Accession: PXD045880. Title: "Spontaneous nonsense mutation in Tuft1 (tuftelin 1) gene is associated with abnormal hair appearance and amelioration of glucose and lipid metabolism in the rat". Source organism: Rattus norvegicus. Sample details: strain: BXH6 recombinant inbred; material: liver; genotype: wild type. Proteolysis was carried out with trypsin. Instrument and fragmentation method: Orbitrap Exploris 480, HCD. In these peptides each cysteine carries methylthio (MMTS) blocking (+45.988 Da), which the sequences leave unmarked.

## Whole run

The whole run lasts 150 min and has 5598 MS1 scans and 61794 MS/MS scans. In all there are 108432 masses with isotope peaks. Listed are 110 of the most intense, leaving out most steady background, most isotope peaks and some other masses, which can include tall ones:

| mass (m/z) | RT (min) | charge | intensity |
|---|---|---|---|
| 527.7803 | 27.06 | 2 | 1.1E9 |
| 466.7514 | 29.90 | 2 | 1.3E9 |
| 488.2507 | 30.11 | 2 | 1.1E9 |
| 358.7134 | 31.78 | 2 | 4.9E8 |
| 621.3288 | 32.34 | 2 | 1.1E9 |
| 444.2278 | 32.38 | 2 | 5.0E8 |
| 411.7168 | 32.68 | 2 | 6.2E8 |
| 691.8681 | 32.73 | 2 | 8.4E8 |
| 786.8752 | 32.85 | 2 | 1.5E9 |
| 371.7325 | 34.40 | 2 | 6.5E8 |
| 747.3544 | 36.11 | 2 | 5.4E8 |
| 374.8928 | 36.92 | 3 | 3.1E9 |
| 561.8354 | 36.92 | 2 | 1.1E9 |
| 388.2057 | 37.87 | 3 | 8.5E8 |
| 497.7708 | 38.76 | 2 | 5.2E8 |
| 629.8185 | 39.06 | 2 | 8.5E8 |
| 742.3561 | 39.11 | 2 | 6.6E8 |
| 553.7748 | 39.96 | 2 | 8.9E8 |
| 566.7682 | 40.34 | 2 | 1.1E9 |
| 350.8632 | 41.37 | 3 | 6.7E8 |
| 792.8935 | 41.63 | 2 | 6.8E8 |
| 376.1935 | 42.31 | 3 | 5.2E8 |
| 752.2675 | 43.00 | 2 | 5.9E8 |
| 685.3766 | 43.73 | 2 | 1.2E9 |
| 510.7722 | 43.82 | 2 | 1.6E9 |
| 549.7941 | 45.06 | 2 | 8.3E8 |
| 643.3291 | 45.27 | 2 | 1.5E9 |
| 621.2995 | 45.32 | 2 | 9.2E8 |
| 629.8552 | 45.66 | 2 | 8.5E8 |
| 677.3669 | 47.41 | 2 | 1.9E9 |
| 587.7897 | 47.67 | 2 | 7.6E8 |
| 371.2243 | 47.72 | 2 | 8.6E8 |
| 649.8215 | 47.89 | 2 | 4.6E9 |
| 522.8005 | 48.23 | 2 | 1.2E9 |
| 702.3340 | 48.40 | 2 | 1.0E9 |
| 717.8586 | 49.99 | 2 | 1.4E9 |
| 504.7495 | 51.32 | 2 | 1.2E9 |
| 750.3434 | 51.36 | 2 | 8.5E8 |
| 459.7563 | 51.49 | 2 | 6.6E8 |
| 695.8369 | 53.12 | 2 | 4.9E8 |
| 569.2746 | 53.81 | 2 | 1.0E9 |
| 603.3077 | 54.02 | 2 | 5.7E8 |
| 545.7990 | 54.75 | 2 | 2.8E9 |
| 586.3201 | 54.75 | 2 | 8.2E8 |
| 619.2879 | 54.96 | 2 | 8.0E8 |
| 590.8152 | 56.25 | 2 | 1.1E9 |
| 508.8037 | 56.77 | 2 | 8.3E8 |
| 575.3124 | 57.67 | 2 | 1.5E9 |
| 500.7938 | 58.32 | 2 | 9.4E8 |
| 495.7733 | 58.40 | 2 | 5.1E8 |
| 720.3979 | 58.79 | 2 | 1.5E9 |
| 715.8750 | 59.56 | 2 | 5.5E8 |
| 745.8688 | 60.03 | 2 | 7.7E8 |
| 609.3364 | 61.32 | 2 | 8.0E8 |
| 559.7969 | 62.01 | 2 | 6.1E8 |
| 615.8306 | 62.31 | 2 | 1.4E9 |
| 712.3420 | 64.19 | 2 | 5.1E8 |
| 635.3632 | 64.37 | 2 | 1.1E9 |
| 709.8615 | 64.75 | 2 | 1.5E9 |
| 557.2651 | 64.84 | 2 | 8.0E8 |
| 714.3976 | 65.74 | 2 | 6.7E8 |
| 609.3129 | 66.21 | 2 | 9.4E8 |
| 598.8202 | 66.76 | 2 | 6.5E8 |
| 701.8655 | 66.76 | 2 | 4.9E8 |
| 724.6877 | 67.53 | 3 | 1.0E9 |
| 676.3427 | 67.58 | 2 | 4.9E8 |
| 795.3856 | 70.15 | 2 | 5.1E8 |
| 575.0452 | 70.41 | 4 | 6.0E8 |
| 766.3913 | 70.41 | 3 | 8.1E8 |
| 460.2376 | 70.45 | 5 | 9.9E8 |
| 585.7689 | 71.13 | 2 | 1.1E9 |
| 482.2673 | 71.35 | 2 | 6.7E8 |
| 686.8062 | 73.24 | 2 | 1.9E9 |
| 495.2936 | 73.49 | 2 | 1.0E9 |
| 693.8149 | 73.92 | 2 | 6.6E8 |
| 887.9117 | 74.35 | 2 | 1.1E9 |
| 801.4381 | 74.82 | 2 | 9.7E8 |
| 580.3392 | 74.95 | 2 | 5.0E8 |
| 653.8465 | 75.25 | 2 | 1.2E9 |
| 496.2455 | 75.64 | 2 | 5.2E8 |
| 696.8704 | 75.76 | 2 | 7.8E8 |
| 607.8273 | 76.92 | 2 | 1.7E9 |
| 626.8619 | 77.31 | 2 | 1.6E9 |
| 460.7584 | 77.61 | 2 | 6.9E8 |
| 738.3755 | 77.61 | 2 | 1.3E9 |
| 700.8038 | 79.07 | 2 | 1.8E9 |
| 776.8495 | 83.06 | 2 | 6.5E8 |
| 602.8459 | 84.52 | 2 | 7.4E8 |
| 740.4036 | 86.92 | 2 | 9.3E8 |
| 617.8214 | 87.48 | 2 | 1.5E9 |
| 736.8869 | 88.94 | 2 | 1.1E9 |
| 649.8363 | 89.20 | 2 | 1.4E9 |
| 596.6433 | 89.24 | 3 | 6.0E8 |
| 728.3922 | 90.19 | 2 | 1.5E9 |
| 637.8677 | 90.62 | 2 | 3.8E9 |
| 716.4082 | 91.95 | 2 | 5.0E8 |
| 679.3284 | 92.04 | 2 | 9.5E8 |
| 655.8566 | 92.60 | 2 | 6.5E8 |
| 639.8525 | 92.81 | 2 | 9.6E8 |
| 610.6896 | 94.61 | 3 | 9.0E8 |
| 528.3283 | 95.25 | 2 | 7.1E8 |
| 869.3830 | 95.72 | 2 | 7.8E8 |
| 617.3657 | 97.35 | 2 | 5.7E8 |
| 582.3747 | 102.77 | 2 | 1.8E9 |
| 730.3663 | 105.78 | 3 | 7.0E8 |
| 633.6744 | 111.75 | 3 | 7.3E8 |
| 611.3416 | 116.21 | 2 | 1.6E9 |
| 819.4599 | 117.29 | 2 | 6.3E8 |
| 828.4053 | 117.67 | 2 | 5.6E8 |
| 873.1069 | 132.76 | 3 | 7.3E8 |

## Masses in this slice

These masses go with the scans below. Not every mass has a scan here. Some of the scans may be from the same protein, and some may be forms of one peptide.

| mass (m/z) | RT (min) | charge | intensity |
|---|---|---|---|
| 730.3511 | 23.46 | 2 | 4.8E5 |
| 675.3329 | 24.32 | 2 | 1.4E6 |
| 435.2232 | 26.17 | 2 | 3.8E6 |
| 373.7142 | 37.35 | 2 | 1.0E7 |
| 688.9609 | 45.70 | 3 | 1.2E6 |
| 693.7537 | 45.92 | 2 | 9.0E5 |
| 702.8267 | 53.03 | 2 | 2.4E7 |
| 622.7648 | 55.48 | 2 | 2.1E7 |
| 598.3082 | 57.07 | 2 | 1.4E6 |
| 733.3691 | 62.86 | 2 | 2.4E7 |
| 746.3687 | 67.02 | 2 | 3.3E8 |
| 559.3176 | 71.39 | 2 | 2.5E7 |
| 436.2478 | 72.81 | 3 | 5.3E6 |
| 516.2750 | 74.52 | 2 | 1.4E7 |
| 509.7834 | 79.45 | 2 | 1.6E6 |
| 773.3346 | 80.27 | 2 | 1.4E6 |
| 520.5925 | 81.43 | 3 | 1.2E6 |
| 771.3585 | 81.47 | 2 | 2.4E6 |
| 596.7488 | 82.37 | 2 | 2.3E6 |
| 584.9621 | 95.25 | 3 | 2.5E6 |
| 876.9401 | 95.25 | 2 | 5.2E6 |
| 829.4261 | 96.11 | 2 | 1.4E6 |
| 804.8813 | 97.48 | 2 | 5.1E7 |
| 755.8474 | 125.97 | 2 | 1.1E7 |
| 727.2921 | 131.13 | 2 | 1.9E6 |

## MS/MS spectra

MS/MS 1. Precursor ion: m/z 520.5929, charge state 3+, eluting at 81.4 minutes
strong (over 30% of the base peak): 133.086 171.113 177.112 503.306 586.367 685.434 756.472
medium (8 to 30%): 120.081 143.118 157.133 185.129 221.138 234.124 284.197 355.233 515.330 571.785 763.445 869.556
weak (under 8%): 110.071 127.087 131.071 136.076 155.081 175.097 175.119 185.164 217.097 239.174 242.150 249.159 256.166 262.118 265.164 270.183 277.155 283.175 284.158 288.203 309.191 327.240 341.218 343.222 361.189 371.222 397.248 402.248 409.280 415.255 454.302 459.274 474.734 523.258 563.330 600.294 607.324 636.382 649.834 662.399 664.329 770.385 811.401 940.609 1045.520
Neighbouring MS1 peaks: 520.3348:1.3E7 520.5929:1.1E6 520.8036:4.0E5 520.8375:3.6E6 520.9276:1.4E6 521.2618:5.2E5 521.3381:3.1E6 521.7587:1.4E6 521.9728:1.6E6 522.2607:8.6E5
Interpreted peaks:
  175.119 y_1
  664.329 y_5
  811.401 y_6
  474.734 y_7^2+
  1045.520 y_8
  523.258 y_8^2+
  571.785 y_9^2+
  600.294 y_10^2+
  649.834 y_11^2+
  262.118 b_2
  361.189 b_3
  234.124 a_2
  110.071 immonium H
  120.081 immonium F
Possible peptides:
* NFVGPPHFQVICR [probable]
Further peaks fit a co-eluting peptide: VALAVALNLR, 2+, precursor 520.33. Ions: b_2 171.113, b_3 284.197, y_2 288.203, b_4 355.233, y_3 402.248, b_5 454.302, y_4 515.330, y_5 586.367, y_6 685.434, y_7 756.472, y_8 869.556

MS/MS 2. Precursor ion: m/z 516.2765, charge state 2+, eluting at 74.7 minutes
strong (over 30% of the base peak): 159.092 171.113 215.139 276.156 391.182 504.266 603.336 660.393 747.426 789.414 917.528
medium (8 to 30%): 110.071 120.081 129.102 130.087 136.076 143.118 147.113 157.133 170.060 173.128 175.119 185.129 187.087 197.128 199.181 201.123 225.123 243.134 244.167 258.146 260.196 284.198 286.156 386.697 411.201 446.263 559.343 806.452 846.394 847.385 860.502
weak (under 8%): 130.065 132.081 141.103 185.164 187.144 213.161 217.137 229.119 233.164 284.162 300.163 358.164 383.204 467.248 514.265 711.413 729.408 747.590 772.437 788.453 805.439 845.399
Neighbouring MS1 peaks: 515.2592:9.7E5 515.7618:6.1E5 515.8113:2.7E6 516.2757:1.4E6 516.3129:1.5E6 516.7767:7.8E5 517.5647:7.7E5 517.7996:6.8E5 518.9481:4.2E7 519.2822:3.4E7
Interpreted peaks:
  147.113 y_1
  276.156 y_2
  391.182 y_3
  504.266 y_4
  603.336 y_5
  789.414 y_6
  243.134 b_2
  129.102 y_1-H2O
  130.087 y_1-NH3
  258.146 y_2-H2O
  386.697 y_6-NH3^2+
  225.123 b_2-H2O
  411.201 b_3-H2O
  215.139 a_2
  185.164 int(VI-CO)
  201.123 int(ID-CO)
  213.161 int(VI)
  229.119 int(ID)
  286.156 int(WV)
  358.164 int(IDE)
  514.265 int(WVID)
  159.092 immonium W
Possible peptides:
* ELWVIDEK [confident]
Further peaks fit a co-eluting peptide: LGLSTLGELK, 2+, precursor 515.81. Ions: b_2 171.113, y_2 260.196, b_3 284.198, y_4 446.263, y_5 559.343, y_6 660.393, y_7 747.426, y_9 917.528

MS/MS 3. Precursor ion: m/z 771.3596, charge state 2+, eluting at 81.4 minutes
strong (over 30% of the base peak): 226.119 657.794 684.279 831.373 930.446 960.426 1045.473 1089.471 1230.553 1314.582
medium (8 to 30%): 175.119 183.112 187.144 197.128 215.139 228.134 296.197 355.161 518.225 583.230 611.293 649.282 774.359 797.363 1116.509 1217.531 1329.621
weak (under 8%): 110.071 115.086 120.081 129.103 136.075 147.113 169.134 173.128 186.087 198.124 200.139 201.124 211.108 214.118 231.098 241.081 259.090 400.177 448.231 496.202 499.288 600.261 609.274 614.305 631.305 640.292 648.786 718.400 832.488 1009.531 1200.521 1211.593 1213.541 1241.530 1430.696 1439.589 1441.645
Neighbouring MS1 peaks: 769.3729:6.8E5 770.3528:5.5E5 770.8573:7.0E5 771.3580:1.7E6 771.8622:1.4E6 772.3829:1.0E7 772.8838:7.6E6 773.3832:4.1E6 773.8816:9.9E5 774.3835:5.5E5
Interpreted peaks:
  175.119 y_1
  496.202 y_4
  583.230 y_5
  684.279 y_6
  797.363 y_7
  960.426 y_8
  1089.471 y_9
  1217.531 y_10
  609.274 y_10^2+
  1314.582 y_11
  657.794 y_11^2+
  228.134 b_2
  600.261 y_10-H2O^2+
  648.786 y_11-H2O^2+
  649.282 y_11-NH3^2+
  211.108 b_2-NH3
  200.139 a_2
  187.144 int(LT-CO)
  197.128 int(LT-H2O)
  198.124 int(PQ-CO)
  215.139 int(LT)
  226.119 int(PQ)
  355.161 int(PQE)
  518.225 int(PQEY)
  631.305 int(PQEYL)
  136.075 immonium Y
Possible peptides:
* LNPQEYLTSTACR [confident]

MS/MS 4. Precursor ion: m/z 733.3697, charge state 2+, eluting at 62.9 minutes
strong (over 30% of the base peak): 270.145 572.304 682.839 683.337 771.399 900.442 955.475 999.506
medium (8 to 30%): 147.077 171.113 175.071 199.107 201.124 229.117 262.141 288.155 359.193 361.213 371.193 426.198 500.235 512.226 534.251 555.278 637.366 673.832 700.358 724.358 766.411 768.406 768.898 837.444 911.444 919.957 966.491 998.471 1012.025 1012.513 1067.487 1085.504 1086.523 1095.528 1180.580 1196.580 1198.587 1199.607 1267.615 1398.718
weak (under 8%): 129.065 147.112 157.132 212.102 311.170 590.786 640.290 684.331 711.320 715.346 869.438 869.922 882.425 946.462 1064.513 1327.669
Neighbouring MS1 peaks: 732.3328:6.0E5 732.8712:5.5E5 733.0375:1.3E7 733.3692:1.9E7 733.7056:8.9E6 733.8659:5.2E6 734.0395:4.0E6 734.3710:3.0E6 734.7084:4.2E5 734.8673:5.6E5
Interpreted peaks:
  637.366 y_5
  766.411 y_6
  837.444 y_7
  966.491 y_8
  1095.528 y_9
  1196.580 y_10
  1267.615 y_11
  682.839 y_12^2+
  199.107 b_2
  270.145 b_3
  371.193 b_4
  500.235 b_5
  673.832 y_12-H2O^2+
  171.113 a_2
  724.358 precursor-H2O^2+
  683.337 y_12^2+ 13C
Possible peptides:
* TPATEEAEYLVSR [probable]

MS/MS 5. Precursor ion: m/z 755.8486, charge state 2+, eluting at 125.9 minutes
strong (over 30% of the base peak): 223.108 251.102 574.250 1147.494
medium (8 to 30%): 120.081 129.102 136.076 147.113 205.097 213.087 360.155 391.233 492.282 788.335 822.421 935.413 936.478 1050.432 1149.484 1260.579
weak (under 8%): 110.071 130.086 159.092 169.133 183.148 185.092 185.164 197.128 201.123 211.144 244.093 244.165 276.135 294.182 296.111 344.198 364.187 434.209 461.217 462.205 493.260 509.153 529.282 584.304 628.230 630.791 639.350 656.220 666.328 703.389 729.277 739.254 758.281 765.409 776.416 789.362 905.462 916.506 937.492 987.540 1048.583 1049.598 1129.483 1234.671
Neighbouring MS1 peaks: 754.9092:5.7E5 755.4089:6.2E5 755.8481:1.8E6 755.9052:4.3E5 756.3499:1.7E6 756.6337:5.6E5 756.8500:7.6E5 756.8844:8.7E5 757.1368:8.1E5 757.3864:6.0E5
Interpreted peaks:
  147.113 y_1
  294.182 y_2
  391.233 y_3
  492.282 y_4
  639.350 y_5
  935.413 y_7
  1050.432 y_8
  1147.494 y_9
  574.250 y_9^2+
  1260.579 y_10
  630.791 y_10^2+
  251.102 b_2
  364.187 b_3
  129.102 y_1-H2O
  130.086 y_1-NH3
  1129.483 y_9-H2O
  223.108 a_2
  183.148 int(LP-CO)
  185.092 int(PD-CO)
  211.144 int(LP)
  213.087 int(PD)
  360.155 int(PDF)
  509.153 int(PDFC)
  656.220 int(PDFCF)
  120.081 immonium F
  136.076 immonium Y
Possible peptides:
* SYLPDFCFTPFK [probable]

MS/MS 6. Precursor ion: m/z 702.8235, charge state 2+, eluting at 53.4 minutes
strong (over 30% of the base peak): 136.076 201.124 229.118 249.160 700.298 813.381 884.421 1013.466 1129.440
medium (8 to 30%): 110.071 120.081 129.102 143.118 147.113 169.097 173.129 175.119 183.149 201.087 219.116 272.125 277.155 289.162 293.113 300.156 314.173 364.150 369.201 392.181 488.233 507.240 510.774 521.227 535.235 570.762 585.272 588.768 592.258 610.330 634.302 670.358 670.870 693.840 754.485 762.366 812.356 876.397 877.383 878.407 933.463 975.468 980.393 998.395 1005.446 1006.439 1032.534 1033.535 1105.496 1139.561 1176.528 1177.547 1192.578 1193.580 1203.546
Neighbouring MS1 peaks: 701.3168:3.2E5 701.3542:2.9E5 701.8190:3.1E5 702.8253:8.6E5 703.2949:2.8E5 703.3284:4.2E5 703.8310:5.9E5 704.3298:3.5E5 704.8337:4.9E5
Interpreted peaks:
  175.119 y_1
  369.201 y_3
  585.272 y_5
  700.298 y_6
  813.381 y_7
  884.421 y_8
  1013.466 y_9
  507.240 y_9^2+
  1176.528 y_10
  588.768 y_10^2+
  229.118 b_2
  392.181 b_3
  521.227 b_4
  592.258 b_5
  201.124 a_2
  201.087 int(EA)
  249.160 int(LY-CO)
  277.155 int(LY)
  293.113 int(YE)
  300.156 int(AID)
  314.173 int(EAI)
  364.150 int(YEA)
  110.071 immonium H
  136.076 immonium Y
Possible peptides:
* DLYEAIDSEGHR [confident]

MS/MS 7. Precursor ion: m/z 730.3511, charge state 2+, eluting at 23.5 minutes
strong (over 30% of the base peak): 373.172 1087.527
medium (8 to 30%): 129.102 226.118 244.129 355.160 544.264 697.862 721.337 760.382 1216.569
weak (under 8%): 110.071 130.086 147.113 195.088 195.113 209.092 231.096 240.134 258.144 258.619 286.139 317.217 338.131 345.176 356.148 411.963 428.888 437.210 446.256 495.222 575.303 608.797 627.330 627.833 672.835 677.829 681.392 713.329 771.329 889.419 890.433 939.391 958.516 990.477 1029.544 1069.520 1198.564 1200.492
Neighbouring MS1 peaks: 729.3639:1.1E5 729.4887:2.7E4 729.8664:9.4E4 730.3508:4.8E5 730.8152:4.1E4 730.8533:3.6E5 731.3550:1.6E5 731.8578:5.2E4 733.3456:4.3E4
Interpreted peaks:
  147.113 y_1
  317.217 y_3
  446.256 y_4
  575.303 y_5
  760.382 y_7
  889.419 y_8
  990.477 y_9
  1087.527 y_10
  544.264 y_10^2+
  1216.569 y_11
  672.835 y_12^2+
  244.129 b_2
  373.172 b_3
  1200.492 b_11
  129.102 y_1-H2O
  130.086 y_1-NH3
  1069.520 y_10-H2O
  1198.564 y_11-H2O
  226.118 b_2-H2O
  355.160 b_3-H2O
  356.148 b_3-NH3
  345.176 a_3
  721.337 precursor-H2O^2+
  231.096 int(TE)
  240.134 int(KE-H2O)
  258.144 int(KE)
Possible peptides:
* DKEPTEGQEEGLK [confident]

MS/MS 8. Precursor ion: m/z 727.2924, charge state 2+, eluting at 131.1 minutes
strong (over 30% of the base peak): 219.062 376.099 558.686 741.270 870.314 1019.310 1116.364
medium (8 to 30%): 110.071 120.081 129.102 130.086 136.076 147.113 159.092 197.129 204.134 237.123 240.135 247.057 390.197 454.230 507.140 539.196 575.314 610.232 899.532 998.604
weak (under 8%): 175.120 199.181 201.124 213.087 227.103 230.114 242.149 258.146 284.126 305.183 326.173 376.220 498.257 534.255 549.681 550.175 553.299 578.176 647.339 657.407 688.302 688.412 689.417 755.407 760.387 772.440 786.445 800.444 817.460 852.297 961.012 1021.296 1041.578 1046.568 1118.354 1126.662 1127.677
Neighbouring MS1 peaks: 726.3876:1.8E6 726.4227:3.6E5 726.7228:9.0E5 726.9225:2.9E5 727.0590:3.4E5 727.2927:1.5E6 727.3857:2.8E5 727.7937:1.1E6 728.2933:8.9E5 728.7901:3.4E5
Interpreted peaks:
  147.113 y_1
  390.197 y_3
  539.196 y_4
  610.232 y_5
  741.270 y_6
  870.314 y_7
  1019.310 y_8
  1116.364 y_9
  558.686 y_9^2+
  129.102 y_1-H2O
  130.086 y_1-NH3
  258.146 y_2-H2O
  852.297 y_7-H2O
  549.681 y_9-H2O^2+
  550.175 y_9-NH3^2+
  197.129 a_2
  219.062 int(PC-CO)
  247.057 int(PC)
  376.099 int(PCE)
  507.140 int(PCEM)
  578.176 int(PCEMA)
Possible peptides:
* (-17.03)-QLLPCEMACNEK [confident]

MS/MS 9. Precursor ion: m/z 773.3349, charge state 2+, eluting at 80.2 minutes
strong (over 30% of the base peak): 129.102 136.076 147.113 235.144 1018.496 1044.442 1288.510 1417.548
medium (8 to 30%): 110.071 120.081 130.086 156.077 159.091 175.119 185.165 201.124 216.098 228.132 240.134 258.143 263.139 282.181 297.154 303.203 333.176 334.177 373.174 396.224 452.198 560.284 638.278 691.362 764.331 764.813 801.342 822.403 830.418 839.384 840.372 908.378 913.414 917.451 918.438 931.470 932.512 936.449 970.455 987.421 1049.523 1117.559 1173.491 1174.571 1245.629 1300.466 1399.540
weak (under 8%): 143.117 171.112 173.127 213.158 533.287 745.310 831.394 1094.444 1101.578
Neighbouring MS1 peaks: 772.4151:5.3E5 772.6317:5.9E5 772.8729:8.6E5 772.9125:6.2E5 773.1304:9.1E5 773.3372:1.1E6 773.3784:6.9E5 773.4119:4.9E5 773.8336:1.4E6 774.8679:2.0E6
Interpreted peaks:
  147.113 y_1
  303.203 y_3
  452.198 y_4
  638.278 y_5
  801.342 y_6
  987.421 y_7
  1044.442 y_8
  1173.491 y_9
  1288.510 y_10
  1417.548 y_11
  258.143 b_2
  373.174 b_3
  745.310 b_6
  908.378 b_7
  1094.444 b_8
  1300.466 b_10
  1399.540 b_11
  129.102 y_1-H2O
  130.086 y_1-NH3
  240.134 b_2-H2O
  764.331 precursor-H2O^2+
  764.813 precursor-NH3^2+
  136.076 immonium Y
  159.091 immonium W
Possible peptides:
* KEDEGWYWCGVK [confident]

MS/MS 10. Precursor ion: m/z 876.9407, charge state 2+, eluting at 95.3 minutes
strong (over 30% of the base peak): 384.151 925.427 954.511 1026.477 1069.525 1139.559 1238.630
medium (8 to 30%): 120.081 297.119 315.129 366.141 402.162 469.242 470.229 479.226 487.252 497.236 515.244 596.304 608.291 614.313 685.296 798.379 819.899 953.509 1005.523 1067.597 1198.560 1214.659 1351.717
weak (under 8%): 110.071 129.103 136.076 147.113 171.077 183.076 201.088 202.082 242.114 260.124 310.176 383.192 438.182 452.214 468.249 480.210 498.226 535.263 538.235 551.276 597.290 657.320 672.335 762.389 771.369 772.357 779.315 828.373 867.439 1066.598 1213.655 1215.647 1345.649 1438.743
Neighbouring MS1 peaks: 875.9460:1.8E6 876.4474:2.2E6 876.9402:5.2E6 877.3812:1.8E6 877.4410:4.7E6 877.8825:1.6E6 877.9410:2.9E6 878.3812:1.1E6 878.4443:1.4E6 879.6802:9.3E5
Interpreted peaks:
  147.113 y_1
  438.182 y_4
  551.276 y_5
  608.291 y_6
  828.373 y_8
  925.427 y_9
  1026.477 y_10
  1139.559 y_11
  1238.630 y_12
  1351.717 y_13
  1438.743 y_14
  201.088 b_2
  315.129 b_3
  402.162 b_4
  515.244 b_5
  614.313 b_6
  129.103 y_1-H2O
  183.076 b_2-H2O
  297.119 b_3-H2O
  384.151 b_4-H2O
  497.236 b_5-H2O
  498.226 b_5-NH3
  596.304 b_6-H2O
  597.290 b_6-NH3
  487.252 a_5
  202.082 int(NS)
  136.076 immonium Y
Possible peptides:
* EANSIVITPGYGLCAAK [confident]
Further peaks fit a co-eluting peptide: TSACFEPSLDYM(+15.99)VTK, 2+, precursor 877.38. Ions: b_3 260.124, y_6 772.357, y_9 1069.525, y_10 1198.560

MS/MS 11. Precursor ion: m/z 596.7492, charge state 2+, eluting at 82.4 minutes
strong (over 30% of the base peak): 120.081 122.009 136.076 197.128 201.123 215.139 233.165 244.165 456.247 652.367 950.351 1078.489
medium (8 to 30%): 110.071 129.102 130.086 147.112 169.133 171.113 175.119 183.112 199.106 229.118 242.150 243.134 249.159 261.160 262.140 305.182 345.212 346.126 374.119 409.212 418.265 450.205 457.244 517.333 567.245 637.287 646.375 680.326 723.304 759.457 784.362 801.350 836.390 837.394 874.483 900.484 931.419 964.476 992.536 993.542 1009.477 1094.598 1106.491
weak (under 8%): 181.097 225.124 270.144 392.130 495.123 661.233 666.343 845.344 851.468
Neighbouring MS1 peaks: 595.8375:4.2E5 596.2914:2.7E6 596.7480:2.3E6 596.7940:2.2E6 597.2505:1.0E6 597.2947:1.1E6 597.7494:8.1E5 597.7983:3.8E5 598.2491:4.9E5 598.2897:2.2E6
Interpreted peaks:
  147.112 y_1
  244.165 y_2
  456.247 y_4
  652.367 y_6
  801.350 y_7
  950.351 y_8
  243.134 b_2
  392.130 b_3
  129.102 y_1-H2O
  130.086 y_1-NH3
  225.124 b_2-H2O
  374.119 b_3-H2O
  215.139 a_2
  346.126 int(CPV)
  495.123 int(CCPV)
Possible peptides:
* EICCPVPDPK [confident]

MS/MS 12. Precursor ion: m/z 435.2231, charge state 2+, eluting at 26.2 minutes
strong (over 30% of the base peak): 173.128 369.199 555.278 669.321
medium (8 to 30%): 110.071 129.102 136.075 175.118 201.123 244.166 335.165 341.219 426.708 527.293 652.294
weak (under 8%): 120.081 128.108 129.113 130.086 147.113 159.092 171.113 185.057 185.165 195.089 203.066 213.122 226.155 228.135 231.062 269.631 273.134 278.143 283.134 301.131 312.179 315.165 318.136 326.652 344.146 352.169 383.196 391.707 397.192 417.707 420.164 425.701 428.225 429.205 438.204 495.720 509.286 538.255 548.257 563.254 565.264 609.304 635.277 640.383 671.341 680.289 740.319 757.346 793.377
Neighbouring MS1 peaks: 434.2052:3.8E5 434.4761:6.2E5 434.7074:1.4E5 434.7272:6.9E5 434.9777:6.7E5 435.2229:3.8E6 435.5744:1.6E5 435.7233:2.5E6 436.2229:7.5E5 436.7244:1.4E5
Interpreted peaks:
  175.118 y_1
  312.179 y_2
  369.199 y_3
  555.278 y_4
  278.143 y_4^2+
  669.321 y_5
  335.165 y_5^2+
  391.707 y_6^2+
  201.123 b_2
  315.165 b_3
  352.169 y_3-NH3
  538.255 y_4-NH3
  269.631 y_4-NH3^2+
  652.294 y_5-NH3
  326.652 y_5-NH3^2+
  383.196 y_6-NH3^2+
  173.128 a_2
  426.708 precursor-NH3^2+
  195.089 int(GH)
  228.135 int(LN)
  273.134 int(NW-CO)
  301.131 int(NW)
  110.071 immonium H
  129.113 immonium R
  159.092 immonium W
Possible peptides:
* SLNWGHR [confident]

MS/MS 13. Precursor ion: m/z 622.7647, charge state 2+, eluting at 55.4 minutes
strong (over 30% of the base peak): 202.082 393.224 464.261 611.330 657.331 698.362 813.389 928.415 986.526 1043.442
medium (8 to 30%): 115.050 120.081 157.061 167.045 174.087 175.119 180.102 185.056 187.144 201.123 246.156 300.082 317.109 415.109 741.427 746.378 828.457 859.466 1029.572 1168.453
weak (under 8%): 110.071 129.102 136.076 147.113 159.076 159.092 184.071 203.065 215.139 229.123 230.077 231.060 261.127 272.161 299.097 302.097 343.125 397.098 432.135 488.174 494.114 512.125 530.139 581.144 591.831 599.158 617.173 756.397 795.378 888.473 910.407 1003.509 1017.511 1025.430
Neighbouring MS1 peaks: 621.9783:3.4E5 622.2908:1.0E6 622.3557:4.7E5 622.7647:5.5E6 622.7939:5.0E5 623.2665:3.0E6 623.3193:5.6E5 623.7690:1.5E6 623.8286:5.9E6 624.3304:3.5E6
Interpreted peaks:
  175.119 y_1
  246.156 y_2
  393.224 y_3
  464.261 y_4
  611.330 y_5
  698.362 y_6
  813.389 y_7
  928.415 y_8
  1043.442 y_9
  202.082 b_2
  317.109 b_3
  432.135 b_4
  795.378 y_7-H2O
  910.407 y_8-H2O
  1025.430 y_9-H2O
  184.071 b_2-H2O
  185.056 b_2-NH3
  299.097 b_3-H2O
  300.082 b_3-NH3
  415.109 b_4-NH3
  530.139 b_5-NH3
  617.173 b_6-NH3
  174.087 a_2
  203.065 int(DS)
  230.077 int(ND)
  231.060 int(DD)
  120.081 immonium F
Possible peptides:
* SNDDDSFAFAR [confident]

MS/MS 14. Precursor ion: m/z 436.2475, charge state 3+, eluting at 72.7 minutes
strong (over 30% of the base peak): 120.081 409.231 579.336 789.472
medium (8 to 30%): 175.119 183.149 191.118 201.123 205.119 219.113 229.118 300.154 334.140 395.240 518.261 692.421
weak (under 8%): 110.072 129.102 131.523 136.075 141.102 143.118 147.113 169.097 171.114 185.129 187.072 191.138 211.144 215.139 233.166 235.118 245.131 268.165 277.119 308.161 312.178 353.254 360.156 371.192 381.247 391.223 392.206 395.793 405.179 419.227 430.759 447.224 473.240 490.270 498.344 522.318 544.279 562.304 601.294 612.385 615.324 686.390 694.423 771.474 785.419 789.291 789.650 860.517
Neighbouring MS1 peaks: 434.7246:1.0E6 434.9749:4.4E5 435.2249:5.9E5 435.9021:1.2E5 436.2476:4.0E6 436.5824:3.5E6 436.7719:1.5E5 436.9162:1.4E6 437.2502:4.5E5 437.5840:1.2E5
Interpreted peaks:
  175.119 y_1
  312.178 y_2
  409.231 y_3
  205.119 y_3^2+
  522.318 y_4
  579.336 y_5
  692.421 y_6
  789.472 y_7
  395.240 y_7^2+
  860.517 y_8
  430.759 y_8^2+
  219.113 b_2
  334.140 b_3
  447.224 b_4
  518.261 b_5
  785.419 b_8
  391.223 y_3-H2O
  392.206 y_3-NH3
  562.304 y_5-NH3
  191.118 a_2
  419.227 a_4
  490.270 a_5
  141.102 int(AP-CO)
  143.118 int(IG-CO)
  169.097 int(AP)
  171.114 int(IG)
  183.149 int(PI-CO)
  185.129 int(LA)
  187.072 int(AD)
  201.123 int(DL-CO)
  211.144 int(PI)
  229.118 int(DL)
  235.118 int(PH)
  268.165 int(PIG)
  300.154 int(ADL)
  371.192 int(ADLA)
  381.247 int(PIGL)
  110.072 immonium H
  120.081 immonium F
Possible peptides:
* FADLAPIGLPHR [confident]

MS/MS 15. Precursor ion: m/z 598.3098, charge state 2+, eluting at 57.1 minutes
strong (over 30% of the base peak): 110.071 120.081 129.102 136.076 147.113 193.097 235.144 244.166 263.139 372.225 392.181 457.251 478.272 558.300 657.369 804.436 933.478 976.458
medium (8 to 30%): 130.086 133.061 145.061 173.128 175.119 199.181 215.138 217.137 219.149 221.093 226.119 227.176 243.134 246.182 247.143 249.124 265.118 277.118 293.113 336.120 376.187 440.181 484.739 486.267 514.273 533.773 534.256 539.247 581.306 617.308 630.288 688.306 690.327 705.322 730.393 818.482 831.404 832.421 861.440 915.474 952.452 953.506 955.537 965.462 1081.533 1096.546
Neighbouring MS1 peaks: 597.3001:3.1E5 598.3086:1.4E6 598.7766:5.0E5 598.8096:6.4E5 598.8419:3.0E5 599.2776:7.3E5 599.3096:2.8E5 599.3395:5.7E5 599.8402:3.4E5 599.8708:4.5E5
Interpreted peaks:
  175.119 y_1
  457.251 y_5
  558.300 y_6
  657.369 y_7
  804.436 y_8
  933.478 y_9
  1096.546 y_10
  263.139 b_2
  392.181 b_3
  539.247 b_4
  915.474 y_9-H2O
  235.144 a_2
  219.149 int(FV-CO)
  247.143 int(FV)
  249.124 int(EF-CO)
  265.118 int(YE-CO)
  277.118 int(EF)
  293.113 int(YE)
  376.187 int(EFV)
  440.181 int(YEF)
  120.081 immonium F
  136.076 immonium Y
Possible peptides:
* VYEFVTPGGAR [confident]

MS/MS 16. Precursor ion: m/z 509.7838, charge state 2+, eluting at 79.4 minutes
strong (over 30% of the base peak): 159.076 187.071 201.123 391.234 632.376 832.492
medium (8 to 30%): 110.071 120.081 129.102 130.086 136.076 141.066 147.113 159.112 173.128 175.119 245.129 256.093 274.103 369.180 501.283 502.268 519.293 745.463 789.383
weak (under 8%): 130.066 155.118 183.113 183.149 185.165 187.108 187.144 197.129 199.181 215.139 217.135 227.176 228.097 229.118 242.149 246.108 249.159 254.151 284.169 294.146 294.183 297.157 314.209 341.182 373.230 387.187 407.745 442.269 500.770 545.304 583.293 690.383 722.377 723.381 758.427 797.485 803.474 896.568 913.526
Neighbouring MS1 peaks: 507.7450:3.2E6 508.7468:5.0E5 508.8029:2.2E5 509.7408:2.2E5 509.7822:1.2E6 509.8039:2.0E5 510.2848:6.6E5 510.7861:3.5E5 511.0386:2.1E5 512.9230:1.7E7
Interpreted peaks:
  147.113 y_1
  294.183 y_2
  391.234 y_3
  519.293 y_4
  632.376 y_5
  745.463 y_6
  373.230 y_6^2+
  832.492 y_7
  187.071 b_2
  274.103 b_3
  387.187 b_4
  129.102 y_1-H2O
  130.086 y_1-NH3
  501.283 y_4-H2O
  502.268 y_4-NH3
  407.745 y_7-H2O^2+
  256.093 b_3-H2O
  369.180 b_4-H2O
  159.076 a_2
  246.108 a_3
  173.128 int(SL-CO)
  183.113 int(SL-H2O)
  199.181 int(LL-CO)
  201.123 int(SL)
  217.135 int(PF-CO)
  227.176 int(LL)
  242.149 int(LQ)
  245.129 int(PF)
  314.209 int(SLL)
  442.269 int(SLLQ)
  120.081 immonium F
Possible peptides:
* DASLLQPFK [confident]

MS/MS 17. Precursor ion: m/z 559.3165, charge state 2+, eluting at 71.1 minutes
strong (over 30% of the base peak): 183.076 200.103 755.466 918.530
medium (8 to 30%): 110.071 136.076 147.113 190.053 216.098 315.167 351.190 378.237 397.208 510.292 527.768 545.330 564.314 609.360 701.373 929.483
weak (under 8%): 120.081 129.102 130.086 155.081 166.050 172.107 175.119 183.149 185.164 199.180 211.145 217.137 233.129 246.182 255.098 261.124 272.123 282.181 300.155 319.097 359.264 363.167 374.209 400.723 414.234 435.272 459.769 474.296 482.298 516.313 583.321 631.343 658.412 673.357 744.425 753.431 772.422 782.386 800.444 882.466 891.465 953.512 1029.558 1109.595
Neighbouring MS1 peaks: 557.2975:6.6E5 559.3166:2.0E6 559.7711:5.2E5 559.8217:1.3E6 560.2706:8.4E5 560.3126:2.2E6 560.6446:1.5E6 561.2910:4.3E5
Interpreted peaks:
  147.113 y_1
  246.182 y_2
  359.264 y_3
  474.296 y_4
  545.330 y_5
  658.412 y_6
  755.466 y_7
  378.237 y_7^2+
  918.530 y_8
  459.769 y_8^2+
  200.103 b_2
  363.167 b_3
  129.102 y_1-H2O
  130.086 y_1-NH3
  1029.558 y_9-NH3
  183.076 b_2-NH3
  953.512 b_9-H2O
  172.107 a_2
  183.149 int(PI-CO)
  211.145 int(PI)
  233.129 int(YP-CO)
  261.124 int(YP)
  282.181 int(PIA)
  300.155 int(IAD)
  374.209 int(YPI)
  397.208 int(PIAD)
  510.292 int(PIADL)
  609.360 int(PIADLV)
  136.076 immonium Y
Possible peptides:
* AQYPIADLVK [confident]

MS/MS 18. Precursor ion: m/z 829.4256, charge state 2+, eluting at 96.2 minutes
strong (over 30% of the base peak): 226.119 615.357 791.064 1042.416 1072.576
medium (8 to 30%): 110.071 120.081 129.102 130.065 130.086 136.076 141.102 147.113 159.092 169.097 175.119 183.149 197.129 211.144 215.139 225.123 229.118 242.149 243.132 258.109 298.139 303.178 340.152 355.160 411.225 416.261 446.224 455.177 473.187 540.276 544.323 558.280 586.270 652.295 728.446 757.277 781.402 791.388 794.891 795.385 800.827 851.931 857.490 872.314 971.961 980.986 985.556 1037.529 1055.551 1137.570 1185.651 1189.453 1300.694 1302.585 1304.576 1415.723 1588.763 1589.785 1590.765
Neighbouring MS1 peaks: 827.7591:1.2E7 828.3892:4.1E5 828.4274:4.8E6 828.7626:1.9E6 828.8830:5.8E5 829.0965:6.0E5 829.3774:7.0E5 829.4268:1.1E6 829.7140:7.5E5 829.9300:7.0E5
Interpreted peaks:
  175.119 y_1
  303.178 y_2
  416.261 y_3
  544.323 y_4
  615.357 y_5
  728.446 y_6
  857.490 y_7
  985.556 y_8
  1072.576 y_9
  1185.651 y_10
  1300.694 y_11
  1415.723 y_12
  243.132 b_2
  473.187 b_4
  586.270 b_5
  1055.551 y_9-NH3
  225.123 b_2-H2O
  340.152 b_3-H2O
  455.177 b_4-H2O
  215.139 a_2
  558.280 a_5
Possible peptides:
* ELDDISQEIAQLQR [confident]

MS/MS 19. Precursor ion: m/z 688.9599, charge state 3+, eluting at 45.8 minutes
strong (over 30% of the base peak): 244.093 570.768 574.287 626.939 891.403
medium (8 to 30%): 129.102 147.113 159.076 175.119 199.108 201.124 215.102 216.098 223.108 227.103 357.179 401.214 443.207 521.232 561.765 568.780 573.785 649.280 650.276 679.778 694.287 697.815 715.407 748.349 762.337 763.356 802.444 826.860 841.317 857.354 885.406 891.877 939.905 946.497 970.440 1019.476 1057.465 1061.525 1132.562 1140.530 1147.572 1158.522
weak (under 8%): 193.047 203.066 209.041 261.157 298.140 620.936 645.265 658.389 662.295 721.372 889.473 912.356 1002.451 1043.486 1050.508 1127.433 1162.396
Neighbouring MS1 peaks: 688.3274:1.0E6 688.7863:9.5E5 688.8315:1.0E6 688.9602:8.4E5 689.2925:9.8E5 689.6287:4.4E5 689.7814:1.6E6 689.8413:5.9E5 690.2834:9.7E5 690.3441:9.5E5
Interpreted peaks:
  147.113 y_1
  261.157 y_2
  662.295 y_11^2+
  697.815 y_12^2+
  762.337 y_13^2+
  826.860 y_14^2+
  939.905 y_16^2+
  626.939 y_16^3+
  129.102 y_1-H2O
  159.076 a_2
Possible peptides:
* DAPEEEAMESSVREDENK [probable]
Further peaks fit a co-eluting peptide: ACTSLYSEEDSK, 2+, precursor 689.78. Ions: y_6 694.287, y_7 857.354, y_8 970.440, y_9 1057.465, y_10 1158.522

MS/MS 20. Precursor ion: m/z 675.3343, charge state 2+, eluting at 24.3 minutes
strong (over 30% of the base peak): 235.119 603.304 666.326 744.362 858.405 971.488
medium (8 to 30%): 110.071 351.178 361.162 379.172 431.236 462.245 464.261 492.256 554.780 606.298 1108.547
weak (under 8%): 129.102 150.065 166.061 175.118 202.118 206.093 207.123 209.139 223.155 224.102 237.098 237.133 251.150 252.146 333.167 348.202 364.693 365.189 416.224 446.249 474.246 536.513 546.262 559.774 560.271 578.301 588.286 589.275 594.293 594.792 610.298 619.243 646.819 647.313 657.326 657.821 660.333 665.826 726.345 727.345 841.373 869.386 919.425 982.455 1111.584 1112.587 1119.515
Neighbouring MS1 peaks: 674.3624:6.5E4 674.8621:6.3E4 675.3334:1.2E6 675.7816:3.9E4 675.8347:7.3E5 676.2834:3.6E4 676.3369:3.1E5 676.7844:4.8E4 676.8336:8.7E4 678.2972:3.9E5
Interpreted peaks:
  175.118 y_1
  431.236 y_4
  546.262 y_5
  647.313 y_6
  744.362 y_7
  858.405 y_8
  971.488 y_9
  1108.547 y_10
  554.780 y_10^2+
  603.304 y_11^2+
  646.819 y_12^2+
  379.172 b_4
  492.256 b_5
  606.298 b_6
  919.425 b_9
  726.345 y_7-H2O
  841.373 y_8-NH3
  594.293 y_11-H2O^2+
  594.792 y_11-NH3^2+
  224.102 b_3-H2O
  361.162 b_4-H2O
  474.246 b_5-H2O
  589.275 b_6-NH3
  351.178 a_4
  464.261 a_5
  578.301 a_6
  666.326 precursor-H2O^2+
  207.123 int(PH-CO)
  223.155 int(HI-CO)
  235.119 int(PH)
  251.150 int(HI)
  348.202 int(PHI)
  462.245 int(PHIN)
  110.071 immonium H
Possible peptides:
* GSPHINPTDANAR [confident]

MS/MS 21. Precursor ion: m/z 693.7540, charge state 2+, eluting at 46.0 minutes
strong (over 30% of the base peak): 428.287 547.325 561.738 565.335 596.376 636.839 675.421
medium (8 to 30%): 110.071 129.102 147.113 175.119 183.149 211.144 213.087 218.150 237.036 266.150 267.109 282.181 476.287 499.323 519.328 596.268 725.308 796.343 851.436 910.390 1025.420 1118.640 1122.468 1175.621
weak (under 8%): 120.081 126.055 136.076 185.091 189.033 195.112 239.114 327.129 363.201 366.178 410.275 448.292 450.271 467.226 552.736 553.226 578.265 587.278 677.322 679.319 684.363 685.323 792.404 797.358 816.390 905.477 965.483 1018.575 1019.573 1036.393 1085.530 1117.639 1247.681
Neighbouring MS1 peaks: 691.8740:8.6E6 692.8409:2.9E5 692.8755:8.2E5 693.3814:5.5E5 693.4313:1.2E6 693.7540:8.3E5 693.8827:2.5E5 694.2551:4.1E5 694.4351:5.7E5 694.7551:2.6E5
Interpreted peaks:
  175.119 y_1
  467.226 y_3
  596.268 y_4
  725.308 y_5
  796.343 y_6
  910.390 y_7
  1025.420 y_8
  1122.468 y_9
  561.738 y_9^2+
  552.736 y_9-H2O^2+
  553.226 y_9-NH3^2+
  237.036 a_2
  327.129 int(PDN)
  136.076 immonium Y
Possible peptides:
* DCPDNAEEYER [confident]

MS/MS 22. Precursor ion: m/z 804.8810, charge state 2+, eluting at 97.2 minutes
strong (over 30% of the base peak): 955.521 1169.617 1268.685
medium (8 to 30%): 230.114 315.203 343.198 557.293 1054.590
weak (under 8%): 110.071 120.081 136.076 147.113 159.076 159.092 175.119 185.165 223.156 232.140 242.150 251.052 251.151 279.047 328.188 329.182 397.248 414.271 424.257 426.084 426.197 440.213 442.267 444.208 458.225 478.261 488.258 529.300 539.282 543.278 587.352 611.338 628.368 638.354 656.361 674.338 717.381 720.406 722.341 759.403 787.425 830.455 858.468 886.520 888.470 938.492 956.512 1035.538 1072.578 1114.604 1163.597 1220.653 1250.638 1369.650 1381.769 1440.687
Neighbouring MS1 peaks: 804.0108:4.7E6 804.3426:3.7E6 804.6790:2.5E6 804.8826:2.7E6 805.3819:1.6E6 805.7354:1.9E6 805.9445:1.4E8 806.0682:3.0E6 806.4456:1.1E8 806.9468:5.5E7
Interpreted peaks:
  175.119 y_1
  232.140 y_2
  488.258 y_4
  674.338 y_5
  787.425 y_6
  888.470 y_7
  1035.538 y_8
  1163.597 y_9
  1250.638 y_10
  120.081 immonium F
  159.092 immonium W
Possible peptides:
* GDWSQFTLWQQGR [probable]

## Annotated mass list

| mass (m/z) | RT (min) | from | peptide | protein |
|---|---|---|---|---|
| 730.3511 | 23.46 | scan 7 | DKEPTEGQEEGLK | Smarcc2 |
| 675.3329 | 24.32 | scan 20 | GSPHINPTDANAR | Pigr |
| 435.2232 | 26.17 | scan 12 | SLNWGHR | Txnrd2 |
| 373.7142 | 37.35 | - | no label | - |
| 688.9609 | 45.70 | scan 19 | DAPEEEAMESSVREDENK | Pigr |
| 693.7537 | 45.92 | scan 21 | DCPDNAEEYER | Cyfip1 |
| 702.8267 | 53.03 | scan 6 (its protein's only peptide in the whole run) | DLYEAIDSEGHR | Smim8 (rests on one peptide) |
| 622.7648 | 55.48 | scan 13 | SNDDDSFAFAR | Cbs |
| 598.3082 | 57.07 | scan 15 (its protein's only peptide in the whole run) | VYEFVTPGGAR | Irf3 (rests on one peptide) |
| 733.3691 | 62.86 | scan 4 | TPATEEAEYLVSR | Phykpl |
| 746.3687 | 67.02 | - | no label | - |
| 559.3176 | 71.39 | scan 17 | AQYPIADLVK | Nnt |
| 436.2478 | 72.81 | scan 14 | FADLAPIGLPHR | Cyp2b2 |
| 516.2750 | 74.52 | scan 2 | ELWVIDEK | Etfdh |
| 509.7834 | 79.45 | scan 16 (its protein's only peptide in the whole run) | DASLLQPFK | Nadk (rests on one peptide) |
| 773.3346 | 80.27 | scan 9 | KEDEGWYWCGVK | Pigr |
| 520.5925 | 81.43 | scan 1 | NFVGPPHFQVICR | Cyfip1 |
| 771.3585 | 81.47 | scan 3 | LNPQEYLTSTACR | Smarcc2 |
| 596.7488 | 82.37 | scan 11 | EICCPVPDPK | C4bpa |
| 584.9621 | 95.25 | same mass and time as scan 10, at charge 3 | EANSIVITPGYGLCAAK | Nnt |
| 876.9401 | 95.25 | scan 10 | EANSIVITPGYGLCAAK | Nnt |
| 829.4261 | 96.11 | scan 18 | ELDDISQEIAQLQR | Eps15l1 |
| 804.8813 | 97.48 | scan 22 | GDWSQFTLWQQGR | Asph |
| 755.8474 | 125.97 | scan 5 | SYLPDFCFTPFK | Gfus |
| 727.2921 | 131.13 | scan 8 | (-17.03)-QLLPCEMACNEK | Nans |

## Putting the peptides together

- Scans 1 and 21: 2 peptides of Cytoplasmic FMR1-interacting protein (Cyfip1, A0ABK0LKV3). These scans cover residues 434-444 and 914-926 of its 1260 residues.
- Scans 3 and 7: 2 peptides of SWI/SNF related, matrix associated, actin dependent regulator of chromatin, subfamily c, member 2 (Smarcc2, D4A510). These scans cover residues 475-487 and 855-867 of its 1247 residues.
- Scans 9, 19 and 20: 3 peptides of Polymeric immunoglobulin receptor (Pigr, P15083). These scans cover residues 538-549, 570-582 and 585-602 of its 769 residues.
- Scans 10 and 17: 2 peptides of proton-translocating NAD(P)(+) transhydrogenase (Nnt, A0A8I6A0P0). These scans cover residues 978-1004 of its 1141 residues.